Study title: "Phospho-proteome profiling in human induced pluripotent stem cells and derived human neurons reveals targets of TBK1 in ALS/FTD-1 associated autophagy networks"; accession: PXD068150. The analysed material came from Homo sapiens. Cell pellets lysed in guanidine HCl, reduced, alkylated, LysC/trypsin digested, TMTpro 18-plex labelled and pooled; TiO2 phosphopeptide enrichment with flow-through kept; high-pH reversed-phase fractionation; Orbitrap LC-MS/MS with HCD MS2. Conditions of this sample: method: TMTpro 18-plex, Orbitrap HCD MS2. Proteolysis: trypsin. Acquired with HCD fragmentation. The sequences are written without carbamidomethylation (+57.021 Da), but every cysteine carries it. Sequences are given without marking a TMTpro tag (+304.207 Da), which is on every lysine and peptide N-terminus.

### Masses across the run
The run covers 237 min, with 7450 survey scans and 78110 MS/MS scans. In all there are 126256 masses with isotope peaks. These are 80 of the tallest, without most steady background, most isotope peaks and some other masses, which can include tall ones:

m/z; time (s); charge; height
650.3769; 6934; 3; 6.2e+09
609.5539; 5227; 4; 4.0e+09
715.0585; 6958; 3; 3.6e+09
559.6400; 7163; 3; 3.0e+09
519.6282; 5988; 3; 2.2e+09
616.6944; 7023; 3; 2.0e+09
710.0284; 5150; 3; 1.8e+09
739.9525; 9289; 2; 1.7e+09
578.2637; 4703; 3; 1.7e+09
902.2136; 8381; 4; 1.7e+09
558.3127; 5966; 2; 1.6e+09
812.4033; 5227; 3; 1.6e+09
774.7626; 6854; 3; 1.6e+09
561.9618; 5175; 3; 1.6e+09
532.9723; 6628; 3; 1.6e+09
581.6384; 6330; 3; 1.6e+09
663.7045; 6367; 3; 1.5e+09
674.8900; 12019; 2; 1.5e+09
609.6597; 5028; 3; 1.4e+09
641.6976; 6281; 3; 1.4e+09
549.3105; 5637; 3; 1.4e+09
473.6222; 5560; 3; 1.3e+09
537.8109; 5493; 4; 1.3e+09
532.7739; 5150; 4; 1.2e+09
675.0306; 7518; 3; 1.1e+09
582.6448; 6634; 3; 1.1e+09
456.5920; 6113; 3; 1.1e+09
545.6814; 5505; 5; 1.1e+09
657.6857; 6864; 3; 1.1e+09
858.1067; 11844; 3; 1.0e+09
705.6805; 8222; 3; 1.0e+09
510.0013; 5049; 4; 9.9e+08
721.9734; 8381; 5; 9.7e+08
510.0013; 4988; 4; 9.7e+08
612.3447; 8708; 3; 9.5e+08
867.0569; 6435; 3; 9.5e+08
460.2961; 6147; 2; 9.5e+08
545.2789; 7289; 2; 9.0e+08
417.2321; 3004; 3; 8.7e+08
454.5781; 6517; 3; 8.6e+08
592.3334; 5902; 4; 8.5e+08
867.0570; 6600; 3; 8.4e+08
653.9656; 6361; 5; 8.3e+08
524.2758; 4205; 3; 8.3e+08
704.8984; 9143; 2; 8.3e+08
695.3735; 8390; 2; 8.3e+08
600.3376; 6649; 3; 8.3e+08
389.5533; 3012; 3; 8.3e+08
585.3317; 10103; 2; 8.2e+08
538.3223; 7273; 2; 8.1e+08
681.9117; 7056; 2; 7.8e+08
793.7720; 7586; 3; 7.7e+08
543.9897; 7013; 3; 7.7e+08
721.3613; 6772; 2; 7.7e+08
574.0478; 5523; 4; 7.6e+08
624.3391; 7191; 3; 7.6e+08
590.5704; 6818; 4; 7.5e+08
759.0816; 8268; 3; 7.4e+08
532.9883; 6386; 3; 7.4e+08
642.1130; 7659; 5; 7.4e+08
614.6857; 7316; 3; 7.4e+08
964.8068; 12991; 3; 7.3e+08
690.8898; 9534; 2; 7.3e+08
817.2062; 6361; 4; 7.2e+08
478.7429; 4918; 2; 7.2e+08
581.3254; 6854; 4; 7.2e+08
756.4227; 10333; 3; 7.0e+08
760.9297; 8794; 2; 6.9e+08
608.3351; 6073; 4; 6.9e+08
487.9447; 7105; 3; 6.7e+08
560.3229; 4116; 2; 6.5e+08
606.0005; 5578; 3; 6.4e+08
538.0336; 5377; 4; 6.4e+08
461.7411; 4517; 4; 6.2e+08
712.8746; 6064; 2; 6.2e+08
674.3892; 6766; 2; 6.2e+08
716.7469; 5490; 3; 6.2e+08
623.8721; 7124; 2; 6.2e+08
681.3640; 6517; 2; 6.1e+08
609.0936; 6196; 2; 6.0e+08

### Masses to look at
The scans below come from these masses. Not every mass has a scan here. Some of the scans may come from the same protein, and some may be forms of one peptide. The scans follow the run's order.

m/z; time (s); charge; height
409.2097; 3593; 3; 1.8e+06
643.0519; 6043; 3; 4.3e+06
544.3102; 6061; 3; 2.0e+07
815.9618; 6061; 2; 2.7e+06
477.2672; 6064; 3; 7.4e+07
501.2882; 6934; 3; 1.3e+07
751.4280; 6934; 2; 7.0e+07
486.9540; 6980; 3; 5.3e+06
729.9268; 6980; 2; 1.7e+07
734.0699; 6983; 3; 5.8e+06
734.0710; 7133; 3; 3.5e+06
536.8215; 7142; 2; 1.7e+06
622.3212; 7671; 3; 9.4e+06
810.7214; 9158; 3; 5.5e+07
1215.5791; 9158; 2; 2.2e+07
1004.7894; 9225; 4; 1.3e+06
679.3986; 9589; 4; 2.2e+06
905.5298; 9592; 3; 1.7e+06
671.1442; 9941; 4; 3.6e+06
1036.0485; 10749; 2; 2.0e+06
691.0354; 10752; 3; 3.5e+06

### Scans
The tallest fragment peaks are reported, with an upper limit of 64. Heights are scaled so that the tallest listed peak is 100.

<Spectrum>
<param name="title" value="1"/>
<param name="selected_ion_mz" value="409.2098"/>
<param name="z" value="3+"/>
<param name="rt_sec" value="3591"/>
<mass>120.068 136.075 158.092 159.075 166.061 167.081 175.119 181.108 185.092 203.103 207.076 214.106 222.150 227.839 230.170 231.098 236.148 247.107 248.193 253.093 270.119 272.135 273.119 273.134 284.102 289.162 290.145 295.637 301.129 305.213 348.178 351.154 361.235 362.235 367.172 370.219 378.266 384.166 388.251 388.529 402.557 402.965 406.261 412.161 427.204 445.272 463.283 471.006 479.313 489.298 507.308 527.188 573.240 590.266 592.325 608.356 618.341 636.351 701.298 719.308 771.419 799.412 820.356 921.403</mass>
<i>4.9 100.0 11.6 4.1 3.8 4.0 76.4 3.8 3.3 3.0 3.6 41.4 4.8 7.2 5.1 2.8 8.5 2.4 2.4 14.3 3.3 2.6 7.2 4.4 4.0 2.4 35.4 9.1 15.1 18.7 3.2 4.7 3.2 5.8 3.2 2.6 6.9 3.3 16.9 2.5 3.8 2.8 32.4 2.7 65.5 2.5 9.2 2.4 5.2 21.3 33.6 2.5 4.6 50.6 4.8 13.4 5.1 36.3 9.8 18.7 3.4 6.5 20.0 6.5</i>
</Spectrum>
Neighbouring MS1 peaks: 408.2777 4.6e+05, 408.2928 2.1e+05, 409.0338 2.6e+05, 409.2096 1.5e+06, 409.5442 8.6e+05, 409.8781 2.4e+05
Peptide candidates:
#1 TTEYHDR (0.99)
Assignments:
  136.075 immonium Y
  158.092 y1-17
  175.119 y1
  203.103 TE-28 internal
  214.106 y3^2
  231.098 TE internal
  253.093 HD internal
  272.135 y2-18
  273.119 y2-17
  273.134 YH-28 internal
  290.145 y2
  295.637 y4^2
  301.129 YH internal
  305.213 intact tag
  351.154 y5-18^2
  378.266 a1
  406.261 b1
  427.204 y3
  479.313 a2
  489.298 b2-18
  507.308 b2
  573.240 y4-17
  590.266 y4
  608.356 a3
  618.341 b3-18
  636.351 b3
  701.298 y5-18
  719.308 y5
  771.419 a4
  799.412 b4
  820.356 y6

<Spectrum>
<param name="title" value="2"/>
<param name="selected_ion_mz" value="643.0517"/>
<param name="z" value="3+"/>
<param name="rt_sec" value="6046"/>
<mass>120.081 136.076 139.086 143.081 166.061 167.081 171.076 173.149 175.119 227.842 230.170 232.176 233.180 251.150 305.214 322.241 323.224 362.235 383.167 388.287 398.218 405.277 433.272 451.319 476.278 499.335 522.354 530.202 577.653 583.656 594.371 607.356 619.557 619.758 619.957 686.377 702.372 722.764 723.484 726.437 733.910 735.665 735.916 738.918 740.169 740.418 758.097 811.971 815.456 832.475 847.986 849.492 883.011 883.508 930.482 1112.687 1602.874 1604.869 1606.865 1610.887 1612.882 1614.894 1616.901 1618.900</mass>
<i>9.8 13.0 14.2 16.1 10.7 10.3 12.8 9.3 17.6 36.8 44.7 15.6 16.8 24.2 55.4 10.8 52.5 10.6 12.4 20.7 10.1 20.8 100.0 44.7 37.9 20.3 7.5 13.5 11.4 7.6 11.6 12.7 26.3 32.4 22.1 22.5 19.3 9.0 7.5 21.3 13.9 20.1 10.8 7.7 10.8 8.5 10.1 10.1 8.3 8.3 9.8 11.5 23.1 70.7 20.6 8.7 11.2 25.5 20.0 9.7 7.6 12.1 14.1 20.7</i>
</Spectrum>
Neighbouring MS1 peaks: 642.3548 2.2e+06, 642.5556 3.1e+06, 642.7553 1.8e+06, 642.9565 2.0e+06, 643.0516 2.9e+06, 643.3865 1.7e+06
Peptide candidates:
#1 GNPEIDNKK (0.99)
Assignments:
  305.214 intact tag
  362.235 b1
  451.319 y1
  476.278 b2
  499.335 y3^2
  702.372 b4
  726.437 y7^2
  738.918 b8^2
  815.456 b5
  930.482 b6
  1112.687 y4

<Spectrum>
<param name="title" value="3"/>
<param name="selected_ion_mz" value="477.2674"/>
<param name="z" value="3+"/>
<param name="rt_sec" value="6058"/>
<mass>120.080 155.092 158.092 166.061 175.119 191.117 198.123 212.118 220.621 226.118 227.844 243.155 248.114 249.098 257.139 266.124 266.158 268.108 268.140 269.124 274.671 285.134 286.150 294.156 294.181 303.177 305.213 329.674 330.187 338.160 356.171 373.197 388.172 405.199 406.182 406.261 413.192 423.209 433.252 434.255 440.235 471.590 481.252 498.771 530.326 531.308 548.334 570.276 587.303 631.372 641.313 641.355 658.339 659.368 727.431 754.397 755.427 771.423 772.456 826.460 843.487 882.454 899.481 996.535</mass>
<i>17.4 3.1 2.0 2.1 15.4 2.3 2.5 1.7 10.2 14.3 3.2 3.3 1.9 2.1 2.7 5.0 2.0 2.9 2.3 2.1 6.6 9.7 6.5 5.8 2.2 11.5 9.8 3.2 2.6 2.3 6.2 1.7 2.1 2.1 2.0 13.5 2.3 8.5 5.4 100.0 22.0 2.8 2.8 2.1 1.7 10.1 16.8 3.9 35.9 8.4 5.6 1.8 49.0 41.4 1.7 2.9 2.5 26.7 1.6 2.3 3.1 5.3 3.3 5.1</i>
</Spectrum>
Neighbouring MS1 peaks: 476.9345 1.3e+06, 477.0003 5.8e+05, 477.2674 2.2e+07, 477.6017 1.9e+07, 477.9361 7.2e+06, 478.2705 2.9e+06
Peptide candidates:
#1 EPQLAFHQR (0.99)
Assignments:
  120.080 immonium F
  158.092 y1-17
  175.119 y1
  198.123 PQ-28 internal
  220.621 y3^2
  226.118 PQ internal
  257.139 FH-28 internal
  266.124 HQ internal
  285.134 FH internal
  286.150 y2-17
  294.156 y4^2
  303.177 y2
  305.213 intact tag
  329.674 y5^2
  356.171 AFH internal
  406.261 a1
  413.192 FHQ internal
  423.209 y3-17
  434.255 b1
  440.235 y3
  471.590 precursor-17^3
  498.771 y8^2
  531.308 b2
  570.276 y4-17
  587.303 y4
  631.372 a3
  641.313 y5-17
  641.355 b3-18
  658.339 y5
  659.368 b3
  754.397 y6-17
  755.427 b4-17
  771.423 y6
  772.456 b4
  826.460 b5-17
  843.487 b5
  882.454 y7-17
  899.481 y7
  996.535 y8

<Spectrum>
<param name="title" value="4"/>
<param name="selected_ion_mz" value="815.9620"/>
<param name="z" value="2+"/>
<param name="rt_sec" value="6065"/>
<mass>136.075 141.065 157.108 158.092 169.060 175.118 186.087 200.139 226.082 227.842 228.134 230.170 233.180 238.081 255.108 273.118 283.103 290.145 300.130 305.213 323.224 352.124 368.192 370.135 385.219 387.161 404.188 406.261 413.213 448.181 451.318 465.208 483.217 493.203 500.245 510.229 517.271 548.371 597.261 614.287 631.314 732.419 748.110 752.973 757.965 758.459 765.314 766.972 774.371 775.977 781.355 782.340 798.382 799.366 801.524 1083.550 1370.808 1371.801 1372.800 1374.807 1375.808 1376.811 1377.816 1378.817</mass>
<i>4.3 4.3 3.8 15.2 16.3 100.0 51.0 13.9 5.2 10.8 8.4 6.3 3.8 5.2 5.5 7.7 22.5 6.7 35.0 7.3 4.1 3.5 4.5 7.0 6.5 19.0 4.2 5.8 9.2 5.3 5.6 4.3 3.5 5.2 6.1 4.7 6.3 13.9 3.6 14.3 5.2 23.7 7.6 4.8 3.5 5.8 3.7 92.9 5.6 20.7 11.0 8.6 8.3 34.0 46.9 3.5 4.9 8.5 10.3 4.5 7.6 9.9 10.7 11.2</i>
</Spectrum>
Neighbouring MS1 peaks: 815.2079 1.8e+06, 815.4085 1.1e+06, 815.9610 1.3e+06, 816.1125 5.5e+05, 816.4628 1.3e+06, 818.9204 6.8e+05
Peptide candidates:
#1 TLSGS(+79.97)PRPK (0.90)
Assignments:
  305.213 intact tag
  406.261 b1
  451.318 y1
  548.371 y2
  732.419 b5-98
  766.972 precursor-98^2
  801.524 y4
  1083.550 b7

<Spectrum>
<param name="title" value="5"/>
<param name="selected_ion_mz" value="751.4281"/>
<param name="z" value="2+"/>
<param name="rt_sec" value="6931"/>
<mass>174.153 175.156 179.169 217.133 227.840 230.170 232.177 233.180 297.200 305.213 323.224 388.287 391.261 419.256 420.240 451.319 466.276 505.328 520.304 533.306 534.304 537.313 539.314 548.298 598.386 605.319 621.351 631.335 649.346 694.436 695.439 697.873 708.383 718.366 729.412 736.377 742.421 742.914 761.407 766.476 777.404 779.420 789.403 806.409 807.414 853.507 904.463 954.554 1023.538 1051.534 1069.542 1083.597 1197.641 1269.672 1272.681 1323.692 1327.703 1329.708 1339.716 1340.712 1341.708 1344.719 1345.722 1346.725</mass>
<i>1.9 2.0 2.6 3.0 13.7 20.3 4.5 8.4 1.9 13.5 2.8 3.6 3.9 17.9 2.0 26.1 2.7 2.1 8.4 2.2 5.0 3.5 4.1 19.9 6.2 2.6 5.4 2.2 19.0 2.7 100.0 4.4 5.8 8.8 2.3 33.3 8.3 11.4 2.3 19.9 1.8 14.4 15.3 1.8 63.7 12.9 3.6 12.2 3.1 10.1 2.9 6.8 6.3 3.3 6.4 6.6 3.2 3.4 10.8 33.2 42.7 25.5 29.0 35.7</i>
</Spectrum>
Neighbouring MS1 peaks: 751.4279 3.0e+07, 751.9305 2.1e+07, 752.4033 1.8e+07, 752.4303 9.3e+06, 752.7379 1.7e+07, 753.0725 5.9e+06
Peptide candidates:
#1 NETSAPFK (0.99)
Assignments:
  305.213 intact tag
  391.261 a1
  419.256 b1
  451.319 y1
  520.304 a2
  548.298 b2
  598.386 y2
  621.351 a3
  631.335 b3-18
  649.346 b3
  695.439 y3
  708.383 a4
  718.366 b4-18
  736.377 b4
  742.421 precursor-18^2
  742.914 precursor-17^2
  766.476 y4
  779.420 a5
  789.403 b5-18
  807.414 b5
  853.507 y5
  904.463 b6
  954.554 y6
  1023.538 a7
  1051.534 b7
  1083.597 y7

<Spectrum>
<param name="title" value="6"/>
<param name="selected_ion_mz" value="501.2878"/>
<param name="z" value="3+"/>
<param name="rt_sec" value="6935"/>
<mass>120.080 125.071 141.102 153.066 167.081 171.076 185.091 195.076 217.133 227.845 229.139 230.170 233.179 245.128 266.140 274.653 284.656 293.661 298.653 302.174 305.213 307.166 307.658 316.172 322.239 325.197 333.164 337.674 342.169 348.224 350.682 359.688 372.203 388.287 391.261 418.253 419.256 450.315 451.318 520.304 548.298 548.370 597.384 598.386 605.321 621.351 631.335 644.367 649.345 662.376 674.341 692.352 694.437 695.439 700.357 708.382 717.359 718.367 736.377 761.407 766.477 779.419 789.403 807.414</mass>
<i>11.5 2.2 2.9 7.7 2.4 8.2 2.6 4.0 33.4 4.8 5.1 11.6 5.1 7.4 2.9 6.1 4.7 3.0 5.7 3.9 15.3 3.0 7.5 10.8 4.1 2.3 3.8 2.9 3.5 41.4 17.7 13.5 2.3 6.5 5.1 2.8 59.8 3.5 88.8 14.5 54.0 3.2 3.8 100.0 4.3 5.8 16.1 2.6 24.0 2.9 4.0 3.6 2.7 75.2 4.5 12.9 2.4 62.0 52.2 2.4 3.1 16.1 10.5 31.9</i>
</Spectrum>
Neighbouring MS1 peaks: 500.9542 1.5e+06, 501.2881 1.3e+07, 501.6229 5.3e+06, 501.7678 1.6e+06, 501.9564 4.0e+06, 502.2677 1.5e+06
The same neutral mass as scan 5, in a different charge state and at about the same time. Recurring here: that scan's b2, b3, b4, b5, y1, y2, y3 and y4.
Peptide candidates:
#1 NETSAPFK (0.99)
Assignments:
  120.080 immonium F
  217.133 PF-28 internal
  245.128 PF internal
  305.213 intact tag
  348.224 y3^2
  391.261 a1
  418.253 y5-18^2
  419.256 b1
  451.318 y1
  520.304 a2
  548.298 b2
  598.386 y2
  621.351 a3
  631.335 b3-18
  649.345 b3
  695.439 y3
  708.382 a4
  718.367 b4-18
  736.377 b4
  766.477 y4
  779.419 a5
  789.403 b5-18
  807.414 b5

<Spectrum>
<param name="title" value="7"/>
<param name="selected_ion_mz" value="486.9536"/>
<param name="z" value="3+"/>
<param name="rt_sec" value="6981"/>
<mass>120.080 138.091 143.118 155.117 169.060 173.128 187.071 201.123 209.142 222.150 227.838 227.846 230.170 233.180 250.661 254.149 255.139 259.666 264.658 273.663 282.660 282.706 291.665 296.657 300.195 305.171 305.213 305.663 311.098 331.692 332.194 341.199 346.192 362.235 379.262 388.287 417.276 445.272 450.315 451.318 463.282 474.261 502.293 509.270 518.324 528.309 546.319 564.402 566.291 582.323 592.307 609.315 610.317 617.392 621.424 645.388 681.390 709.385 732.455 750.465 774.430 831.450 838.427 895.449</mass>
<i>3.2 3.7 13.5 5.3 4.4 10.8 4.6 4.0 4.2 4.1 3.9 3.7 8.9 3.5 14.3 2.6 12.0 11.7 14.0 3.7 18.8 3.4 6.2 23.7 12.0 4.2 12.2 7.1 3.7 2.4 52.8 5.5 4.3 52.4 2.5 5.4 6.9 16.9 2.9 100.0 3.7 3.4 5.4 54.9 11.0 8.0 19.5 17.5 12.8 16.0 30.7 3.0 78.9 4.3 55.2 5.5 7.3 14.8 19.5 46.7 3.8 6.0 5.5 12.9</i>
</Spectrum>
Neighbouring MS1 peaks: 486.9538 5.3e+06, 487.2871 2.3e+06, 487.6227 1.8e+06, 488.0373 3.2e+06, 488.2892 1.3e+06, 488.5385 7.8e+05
Peptide candidates:
#1 GM(+15.99)TVEGLK (0.99)
Assignments:
  169.060 EG-18 internal
  173.128 TV-28 internal
  187.071 EG internal
  201.123 TV internal
  282.706 y2^2
  305.213 intact tag
  362.235 b1
  445.272 b2-64
  451.318 y1
  509.270 b2
  546.319 b3-64
  564.402 y2
  582.323 a3
  592.307 b3-18
  610.317 b3
  621.424 y3
  645.388 b4-64
  681.390 a4
  709.385 b4
  732.455 y4-18
  750.465 y4
  774.430 b5-64
  831.450 b6-64
  838.427 b5
  895.449 b6

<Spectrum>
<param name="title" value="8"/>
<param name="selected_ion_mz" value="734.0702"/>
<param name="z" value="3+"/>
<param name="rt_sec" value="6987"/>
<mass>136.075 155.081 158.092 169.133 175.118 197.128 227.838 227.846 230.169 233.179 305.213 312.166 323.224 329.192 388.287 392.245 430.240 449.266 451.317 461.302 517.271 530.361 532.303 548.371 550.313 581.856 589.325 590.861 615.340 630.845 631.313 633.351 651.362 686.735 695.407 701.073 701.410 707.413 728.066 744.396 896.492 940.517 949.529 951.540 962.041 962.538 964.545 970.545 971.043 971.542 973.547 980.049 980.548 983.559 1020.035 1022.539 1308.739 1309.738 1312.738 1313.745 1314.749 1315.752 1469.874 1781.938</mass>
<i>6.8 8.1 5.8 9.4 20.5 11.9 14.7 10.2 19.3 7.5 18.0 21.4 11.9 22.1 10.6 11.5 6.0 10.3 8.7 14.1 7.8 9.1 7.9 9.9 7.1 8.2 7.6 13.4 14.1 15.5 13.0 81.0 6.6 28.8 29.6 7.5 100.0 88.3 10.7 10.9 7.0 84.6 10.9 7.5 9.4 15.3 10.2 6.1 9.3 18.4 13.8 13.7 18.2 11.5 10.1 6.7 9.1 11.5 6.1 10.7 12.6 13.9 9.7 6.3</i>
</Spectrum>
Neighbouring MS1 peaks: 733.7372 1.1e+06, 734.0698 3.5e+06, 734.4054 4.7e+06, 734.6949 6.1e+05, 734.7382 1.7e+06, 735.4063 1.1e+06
Peptide candidates:
#1 SGTT(+79.97)PKPVINSTPGR (0.98)
Assignments:
  155.081 PG internal
  158.092 y1-17
  169.133 PV-28 internal
  175.118 y1
  197.128 PV internal
  305.213 intact tag
  312.166 y3-17
  329.192 y3
  392.245 b1
  430.240 y4
  449.266 b2
  517.271 y5
  530.361 PK internal
  532.303 b3-18
  550.313 b3
  581.856 b6-98^2
  630.845 b6^2
  631.313 y6
  633.351 b4-98
  701.410 precursor-98^3
  728.066 precursor-18^3
  744.396 y7
  940.517 y9
  1469.874 y11

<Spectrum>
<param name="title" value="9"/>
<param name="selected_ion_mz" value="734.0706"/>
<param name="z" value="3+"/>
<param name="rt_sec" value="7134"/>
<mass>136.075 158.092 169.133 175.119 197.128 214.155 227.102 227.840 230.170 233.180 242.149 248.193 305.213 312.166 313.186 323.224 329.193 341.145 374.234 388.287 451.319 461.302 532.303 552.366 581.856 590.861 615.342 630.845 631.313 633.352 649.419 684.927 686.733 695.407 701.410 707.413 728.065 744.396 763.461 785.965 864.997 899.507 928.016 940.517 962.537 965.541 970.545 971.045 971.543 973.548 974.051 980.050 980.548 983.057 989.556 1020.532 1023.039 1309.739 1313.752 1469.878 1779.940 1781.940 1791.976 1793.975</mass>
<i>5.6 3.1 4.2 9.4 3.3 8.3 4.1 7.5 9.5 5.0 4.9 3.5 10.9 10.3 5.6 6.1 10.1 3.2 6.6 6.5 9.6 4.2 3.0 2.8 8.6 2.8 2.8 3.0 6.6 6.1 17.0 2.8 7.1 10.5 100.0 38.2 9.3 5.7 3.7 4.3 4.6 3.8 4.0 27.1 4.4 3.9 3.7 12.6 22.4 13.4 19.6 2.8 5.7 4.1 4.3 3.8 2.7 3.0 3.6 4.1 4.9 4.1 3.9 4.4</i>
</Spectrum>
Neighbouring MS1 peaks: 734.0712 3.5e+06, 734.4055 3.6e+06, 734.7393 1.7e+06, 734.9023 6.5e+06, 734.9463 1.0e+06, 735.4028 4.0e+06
The same precursor as scan 8, but 2 min later. A modification may sit on another residue here, which would move the fragments between the two sites. The peaks in common include scan 8's b6^2, y1, y3, y6, y7, y9 and y11.
Peptide candidates:
#1 S(+79.97)GTTPKPVINSTPGR (0.95)
Assignments:
  158.092 y1-17
  175.119 y1
  305.213 intact tag
  312.166 y3-17
  329.193 y3
  532.303 b3-98
  581.856 b6-98^2
  630.845 b6^2
  631.313 y6
  633.352 b4-98
  701.410 precursor-98^3
  728.065 precursor-18^3
  744.396 y7
  785.965 y12^2
  864.997 y14^2
  940.517 y9
  1469.878 y11

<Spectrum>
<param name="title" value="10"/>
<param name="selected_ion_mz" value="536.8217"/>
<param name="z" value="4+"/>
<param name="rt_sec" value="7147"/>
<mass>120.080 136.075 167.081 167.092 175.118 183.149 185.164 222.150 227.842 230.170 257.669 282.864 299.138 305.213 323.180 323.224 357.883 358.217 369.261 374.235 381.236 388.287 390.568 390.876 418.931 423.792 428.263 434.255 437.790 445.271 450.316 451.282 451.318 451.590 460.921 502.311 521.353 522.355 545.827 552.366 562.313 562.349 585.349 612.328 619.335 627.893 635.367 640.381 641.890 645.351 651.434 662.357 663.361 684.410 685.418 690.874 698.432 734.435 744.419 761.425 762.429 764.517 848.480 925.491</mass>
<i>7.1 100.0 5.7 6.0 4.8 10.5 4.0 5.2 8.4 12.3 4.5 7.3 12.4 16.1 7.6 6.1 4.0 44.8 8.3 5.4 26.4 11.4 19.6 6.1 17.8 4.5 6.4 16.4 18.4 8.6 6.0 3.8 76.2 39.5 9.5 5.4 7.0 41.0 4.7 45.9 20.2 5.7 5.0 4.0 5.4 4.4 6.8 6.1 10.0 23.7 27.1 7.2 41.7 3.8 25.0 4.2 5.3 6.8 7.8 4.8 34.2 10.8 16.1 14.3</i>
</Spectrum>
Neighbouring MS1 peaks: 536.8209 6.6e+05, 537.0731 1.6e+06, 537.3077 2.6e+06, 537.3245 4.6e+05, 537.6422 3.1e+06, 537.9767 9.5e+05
Peptide candidates:
#1 KHES(+79.97)PLLVTK (0.99)
Assignments:
  305.213 intact tag
  369.261 b1^2
  390.876 b4^3
  437.790 b2^2
  451.318 y1
  460.921 b6^3
  502.311 b3^2
  552.366 y2
  585.349 b5-98^2
  641.890 b6-98^2
  651.434 y3
  690.874 b6^2
  698.432 b7-98^2
  764.517 y4
Probable second peptide in the scan: EQTVYYAK, charge 3, m/z 537.31; its peaks: y2 522.355, b2 562.313, b3 663.361, y3 685.418, b4 762.429, y4 848.480, b5 925.491

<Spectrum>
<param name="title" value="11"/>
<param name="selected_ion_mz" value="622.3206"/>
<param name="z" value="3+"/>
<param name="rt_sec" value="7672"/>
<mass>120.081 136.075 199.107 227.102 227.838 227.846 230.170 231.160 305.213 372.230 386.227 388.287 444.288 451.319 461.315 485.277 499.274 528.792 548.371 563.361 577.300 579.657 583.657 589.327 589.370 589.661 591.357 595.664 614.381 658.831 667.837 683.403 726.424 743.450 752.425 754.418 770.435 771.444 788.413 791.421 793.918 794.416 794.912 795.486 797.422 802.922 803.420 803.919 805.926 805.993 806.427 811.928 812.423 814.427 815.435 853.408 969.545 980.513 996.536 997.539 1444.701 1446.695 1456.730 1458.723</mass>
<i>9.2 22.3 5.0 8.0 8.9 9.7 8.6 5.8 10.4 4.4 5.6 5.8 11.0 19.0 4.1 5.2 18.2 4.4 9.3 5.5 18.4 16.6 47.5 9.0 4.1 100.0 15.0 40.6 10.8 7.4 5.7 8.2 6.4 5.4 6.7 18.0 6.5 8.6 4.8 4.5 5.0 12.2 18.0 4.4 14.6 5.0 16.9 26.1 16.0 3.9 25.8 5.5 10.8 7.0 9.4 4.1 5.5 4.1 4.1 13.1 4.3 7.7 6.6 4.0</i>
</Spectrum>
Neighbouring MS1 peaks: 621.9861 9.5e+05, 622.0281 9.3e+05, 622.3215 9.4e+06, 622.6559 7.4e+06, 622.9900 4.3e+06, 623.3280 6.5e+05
Peptide candidates:
#1 RFYPESS(+79.97)YK (0.90)
#2 RFYPES(+79.97)SYK (0.10)
Assignments for the leading candidate:
  120.081 immonium F
  136.075 immonium Y
  199.107 PE-28 internal
  227.102 PE internal
  231.160 b1^2
  305.213 intact tag
  386.227 b3^2
  451.319 y1
  461.315 b1
  499.274 b5^2
  577.300 b7-98^2
  589.661 precursor-98^3
  591.357 b2-17
  614.381 y2
  658.831 b8-98^2
  683.403 y3-98
  743.450 a3
  754.418 b3-17
  770.435 y4-98
  771.444 b3
  969.545 a5
  980.513 b5-17
  996.536 y6-98
  997.539 b5

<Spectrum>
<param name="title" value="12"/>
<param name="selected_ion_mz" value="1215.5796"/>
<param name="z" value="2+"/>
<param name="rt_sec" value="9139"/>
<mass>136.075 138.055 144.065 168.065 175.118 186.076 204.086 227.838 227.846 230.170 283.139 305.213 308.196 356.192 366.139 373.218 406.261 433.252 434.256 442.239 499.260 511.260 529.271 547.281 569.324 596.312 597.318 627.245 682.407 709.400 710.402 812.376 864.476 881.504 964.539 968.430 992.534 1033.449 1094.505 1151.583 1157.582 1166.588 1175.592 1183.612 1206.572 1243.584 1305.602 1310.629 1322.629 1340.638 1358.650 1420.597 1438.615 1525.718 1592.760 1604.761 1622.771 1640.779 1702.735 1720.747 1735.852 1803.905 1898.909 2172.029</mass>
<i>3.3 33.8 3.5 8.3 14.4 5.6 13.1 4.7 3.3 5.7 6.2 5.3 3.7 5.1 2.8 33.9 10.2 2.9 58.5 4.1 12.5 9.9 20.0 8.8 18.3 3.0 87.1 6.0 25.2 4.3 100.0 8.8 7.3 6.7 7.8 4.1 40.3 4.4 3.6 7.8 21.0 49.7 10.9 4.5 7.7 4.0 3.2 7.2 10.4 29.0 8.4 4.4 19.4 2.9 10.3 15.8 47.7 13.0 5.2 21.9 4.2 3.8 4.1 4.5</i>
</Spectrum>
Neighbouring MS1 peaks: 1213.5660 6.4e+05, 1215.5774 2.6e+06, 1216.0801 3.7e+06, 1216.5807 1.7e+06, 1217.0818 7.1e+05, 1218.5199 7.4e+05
Peptide candidates:
#1 EYIPGQPPLSQSSDSS(+79.97)PTR (0.95)
Assignments:
  136.075 immonium Y
  175.118 y1
  283.139 PGQ internal
  305.213 intact tag
  308.196 PPL internal
  356.192 y3-17
  373.218 y3
  406.261 a1
  434.256 b1
  442.239 y4-98
  529.271 y5-98
  569.324 a2
  597.318 b2
  627.245 y5
  682.407 a3
  710.402 b3
  864.476 b5
  964.539 a6
  992.534 b6
  1033.449 y10-98
  1166.588 precursor-98^2
  1206.572 precursor-18^2
  1243.584 y12-98
  1340.638 y13-98
  1420.597 y13-18
  1438.615 y13
  1525.718 y15-98
  1622.771 y16-98
  1702.735 y16-18
  1720.747 y16
  1735.852 y17-98
  1803.905 b14
  1898.909 y18-98

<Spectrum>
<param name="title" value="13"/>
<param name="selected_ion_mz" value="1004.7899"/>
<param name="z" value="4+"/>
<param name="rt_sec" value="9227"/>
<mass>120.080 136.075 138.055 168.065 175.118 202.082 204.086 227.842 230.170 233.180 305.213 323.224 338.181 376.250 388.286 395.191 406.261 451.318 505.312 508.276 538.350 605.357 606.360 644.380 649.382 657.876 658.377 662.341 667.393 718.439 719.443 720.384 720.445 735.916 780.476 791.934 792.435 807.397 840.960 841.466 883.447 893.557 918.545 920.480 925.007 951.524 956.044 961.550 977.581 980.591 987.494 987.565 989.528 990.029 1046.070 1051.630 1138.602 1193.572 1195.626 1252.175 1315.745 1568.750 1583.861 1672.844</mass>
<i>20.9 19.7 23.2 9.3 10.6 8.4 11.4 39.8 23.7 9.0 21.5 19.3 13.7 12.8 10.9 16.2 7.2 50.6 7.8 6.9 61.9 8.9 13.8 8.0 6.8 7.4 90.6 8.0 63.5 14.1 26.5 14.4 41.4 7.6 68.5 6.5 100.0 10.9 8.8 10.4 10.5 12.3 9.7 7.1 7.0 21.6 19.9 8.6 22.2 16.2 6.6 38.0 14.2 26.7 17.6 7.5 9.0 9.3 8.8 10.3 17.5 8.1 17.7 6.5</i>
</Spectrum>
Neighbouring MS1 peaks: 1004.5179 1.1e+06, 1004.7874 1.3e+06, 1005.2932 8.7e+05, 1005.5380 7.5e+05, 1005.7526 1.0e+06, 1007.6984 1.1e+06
Peptide candidates:
#1 TGQEYKPGNPPAEIGQNISSNSSASILESK (0.99)
Assignments:
  136.075 immonium Y
  202.082 SN internal
  305.213 intact tag
  395.191 PPAE internal
  406.261 b1
  451.318 y1
  508.276 PPAEI internal
  538.350 y2
  649.382 y3-18
  658.377 b6^2
  667.393 y3
  720.384 b4
  780.476 y4
  792.435 b9^2
  840.960 b10^2
  841.466 b10^2+i
  883.447 b5
  893.557 y5
  925.007 b12^2
  980.591 y6
  989.528 b13^2
  990.029 b13^2+i
  1046.070 b14^2
  1051.630 y7
  1138.602 b16^2
  1195.626 b17^2
  1252.175 b18^2
  1315.745 b6
  1583.861 b9

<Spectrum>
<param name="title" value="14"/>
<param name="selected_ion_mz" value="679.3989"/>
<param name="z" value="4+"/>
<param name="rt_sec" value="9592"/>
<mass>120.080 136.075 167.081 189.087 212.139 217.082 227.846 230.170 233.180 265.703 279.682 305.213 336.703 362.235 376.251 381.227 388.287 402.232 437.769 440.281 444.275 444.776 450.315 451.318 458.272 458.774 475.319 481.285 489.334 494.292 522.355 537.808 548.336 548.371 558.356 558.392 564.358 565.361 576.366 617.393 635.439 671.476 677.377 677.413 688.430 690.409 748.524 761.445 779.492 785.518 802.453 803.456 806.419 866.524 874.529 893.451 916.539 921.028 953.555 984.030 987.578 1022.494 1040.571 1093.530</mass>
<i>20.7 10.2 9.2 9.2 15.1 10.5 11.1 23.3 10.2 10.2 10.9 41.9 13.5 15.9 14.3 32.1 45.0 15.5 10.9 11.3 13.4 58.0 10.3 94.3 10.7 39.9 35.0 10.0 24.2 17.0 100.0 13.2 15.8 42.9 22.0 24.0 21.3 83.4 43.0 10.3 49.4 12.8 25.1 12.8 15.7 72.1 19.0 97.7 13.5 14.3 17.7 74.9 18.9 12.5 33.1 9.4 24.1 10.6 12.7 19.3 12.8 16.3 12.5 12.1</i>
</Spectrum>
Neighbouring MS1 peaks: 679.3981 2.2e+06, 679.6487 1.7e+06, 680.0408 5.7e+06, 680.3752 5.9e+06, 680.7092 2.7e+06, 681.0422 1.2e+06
Peptide candidates:
#1 GITNALSEEDKEALIAK (0.99)
Assignments:
  189.087 SE-28 internal
  217.082 SE internal
  305.213 intact tag
  362.235 b1
  451.318 y1
  475.319 b2
  522.355 y2
  548.336 DK internal
  548.371 a3
  558.356 b3-18
  576.366 b3
  635.439 y3
  677.377 EDK internal
  690.409 b4
  748.524 y4
  761.445 b5
  806.419 EEDK internal
  874.529 b6
  921.028 y11^2
  984.030 b13^2
  1040.571 b14^2

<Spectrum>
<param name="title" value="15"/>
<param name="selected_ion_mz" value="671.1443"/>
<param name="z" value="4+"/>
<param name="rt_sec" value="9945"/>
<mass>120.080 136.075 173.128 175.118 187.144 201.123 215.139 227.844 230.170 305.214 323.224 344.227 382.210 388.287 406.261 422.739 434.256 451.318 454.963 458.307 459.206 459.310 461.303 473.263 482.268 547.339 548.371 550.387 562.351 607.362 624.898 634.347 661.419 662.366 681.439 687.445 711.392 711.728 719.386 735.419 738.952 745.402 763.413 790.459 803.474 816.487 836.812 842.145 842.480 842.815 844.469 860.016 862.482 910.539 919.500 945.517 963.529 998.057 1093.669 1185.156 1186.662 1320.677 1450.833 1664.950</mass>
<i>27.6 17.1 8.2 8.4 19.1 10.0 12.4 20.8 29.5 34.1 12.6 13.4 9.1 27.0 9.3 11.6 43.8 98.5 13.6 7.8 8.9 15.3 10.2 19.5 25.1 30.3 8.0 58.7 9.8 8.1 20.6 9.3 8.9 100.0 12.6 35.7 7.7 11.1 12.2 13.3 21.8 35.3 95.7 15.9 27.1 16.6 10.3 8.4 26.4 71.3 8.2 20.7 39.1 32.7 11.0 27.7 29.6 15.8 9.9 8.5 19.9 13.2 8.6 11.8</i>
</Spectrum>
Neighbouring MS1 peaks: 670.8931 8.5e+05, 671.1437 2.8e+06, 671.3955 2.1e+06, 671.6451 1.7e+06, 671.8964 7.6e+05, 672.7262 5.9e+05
Peptide candidates:
#1 ELDTVTLEDIKEHVK (0.99)
Assignments:
  173.128 TV-28 internal
  187.144 TL-28 internal
  201.123 TV internal
  215.139 TL internal
  305.214 intact tag
  344.227 y3^2
  406.261 a1
  434.256 b1
  451.318 y1
  459.206 TLED internal
  547.339 b2
  550.387 y2
  562.351 KE internal
  607.362 y10^3
  624.898 y5^2
  661.419 DIK internal
  662.366 b3
  681.439 y6^2
  687.445 y3
  711.392 b13^3
  711.728 b13^3+i
  735.419 a4
  738.952 y7^2
  745.402 b4-18
  763.413 b4
  790.459 EDIK internal
  803.474 y8^2
  816.487 y4
  844.469 b5-18
  860.016 y9^2
  862.482 b5
  910.539 y10^2
  945.517 b6-18
  963.529 b6
  998.057 b12^2
  1320.677 b9

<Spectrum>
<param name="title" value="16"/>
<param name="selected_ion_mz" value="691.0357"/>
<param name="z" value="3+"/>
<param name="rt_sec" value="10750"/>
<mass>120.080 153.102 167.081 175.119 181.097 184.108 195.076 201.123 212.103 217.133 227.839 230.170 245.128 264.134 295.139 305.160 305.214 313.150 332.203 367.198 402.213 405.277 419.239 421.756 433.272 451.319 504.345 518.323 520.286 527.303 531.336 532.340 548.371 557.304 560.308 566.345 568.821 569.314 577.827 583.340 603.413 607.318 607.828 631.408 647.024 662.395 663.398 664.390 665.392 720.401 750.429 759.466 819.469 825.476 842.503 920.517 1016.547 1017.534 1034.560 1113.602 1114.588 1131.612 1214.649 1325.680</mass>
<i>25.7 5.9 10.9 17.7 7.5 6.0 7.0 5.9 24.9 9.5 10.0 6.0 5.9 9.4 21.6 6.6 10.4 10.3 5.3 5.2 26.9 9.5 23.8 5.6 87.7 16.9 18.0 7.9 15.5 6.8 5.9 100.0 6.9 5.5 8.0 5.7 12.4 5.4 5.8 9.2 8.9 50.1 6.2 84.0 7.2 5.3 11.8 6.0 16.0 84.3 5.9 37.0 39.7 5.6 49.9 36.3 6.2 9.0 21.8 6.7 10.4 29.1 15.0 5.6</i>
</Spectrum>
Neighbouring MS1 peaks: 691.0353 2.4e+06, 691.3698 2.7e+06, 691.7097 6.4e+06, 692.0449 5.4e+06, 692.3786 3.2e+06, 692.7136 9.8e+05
Peptide candidates:
#1 QVVQT(+79.97)PNTVLSTPFR (0.99)
Assignments:
  120.080 immonium F
  175.119 y1
  184.108 PN-28 internal
  201.123 TV internal
  212.103 PN internal
  217.133 PF-28 internal
  245.128 PF internal
  295.139 PNT-18 internal
  305.160 y2-17
  305.214 intact tag
  313.150 PNT internal
  402.213 y3-17
  405.277 a1
  419.239 y3
  433.272 b1
  504.345 a2
  520.286 y4
  532.340 b2
  557.304 y10-18^2
  603.413 a3
  607.318 y5
  607.828 y11-98^2
  631.408 b3
  720.401 y6
  759.466 b4
  819.469 y7
  842.503 b5-98
  920.517 y8
  1016.547 y9-18
  1017.534 y9-17
  1034.560 y9
  1113.602 y10-18
  1114.588 y10-17
  1131.612 y10
  1214.649 y11-98

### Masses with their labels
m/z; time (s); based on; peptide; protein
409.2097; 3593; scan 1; TTEYHDR; EPRS1
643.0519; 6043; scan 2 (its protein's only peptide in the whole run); GNPEIDNKK; RNASEH2B (rests on one peptide)
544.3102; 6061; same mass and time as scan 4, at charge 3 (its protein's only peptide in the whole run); TLSGS(+79.97)PRPK; CABLES1 (rests on one peptide)
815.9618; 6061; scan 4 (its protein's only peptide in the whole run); TLSGS(+79.97)PRPK; CABLES1 (rests on one peptide)
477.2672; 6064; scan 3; EPQLAFHQR; PSMD3
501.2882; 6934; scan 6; NETSAPFK; EPRS1
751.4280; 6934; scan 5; NETSAPFK; EPRS1
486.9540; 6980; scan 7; GM(+15.99)TVEGLK; EPRS1
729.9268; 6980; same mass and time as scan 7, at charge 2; GM(+15.99)TVEGLK; EPRS1
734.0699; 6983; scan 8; SGTT(+79.97)PKPVINSTPGR; CDC5L
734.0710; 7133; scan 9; S(+79.97)GTTPKPVINSTPGR; CDC5L
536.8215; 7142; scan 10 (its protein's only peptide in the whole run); KHES(+79.97)PLLVTK; RUBCN (rests on one peptide)
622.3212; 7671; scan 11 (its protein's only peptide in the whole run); RFYPESS(+79.97)YK (site uncertain); OCLN (rests on one peptide)
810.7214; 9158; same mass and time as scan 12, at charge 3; EYIPGQPPLSQSSDSS(+79.97)PTR; EPRS1
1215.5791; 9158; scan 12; EYIPGQPPLSQSSDSS(+79.97)PTR; EPRS1
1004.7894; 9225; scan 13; TGQEYKPGNPPAEIGQNISSNSSASILESK; EPRS1
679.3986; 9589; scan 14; GITNALSEEDKEALIAK; EPRS1
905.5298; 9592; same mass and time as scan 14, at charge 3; GITNALSEEDKEALIAK; EPRS1
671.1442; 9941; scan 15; ELDTVTLEDIKEHVK; PSMD3
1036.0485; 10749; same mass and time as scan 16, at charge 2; QVVQT(+79.97)PNTVLSTPFR; CDC5L
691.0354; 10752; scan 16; QVVQT(+79.97)PNTVLSTPFR; CDC5L

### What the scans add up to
- Scans 1, 5, 6, 7, 12, 13 and 14: 6 peptides of Bifunctional glutamate/proline--tRNA ligase (EPRS1, P07814). These scans cover residues 396-402, 465-472, 726-733, 795-824, 871-889 and 1310-1326 of its 1512 residues.
- Scans 3 and 15: 2 peptides of 26S proteasome non-ATPase regulatory subunit 3 (PSMD3, O43242). These scans cover residues 66-80 and 471-479 of its 534 residues.
- Scans 8, 9 and 16: 2 peptides of Cell division cycle 5-like protein (CDC5L, Q99459). These scans cover residues 400-414 and 427-441 of its 802 residues.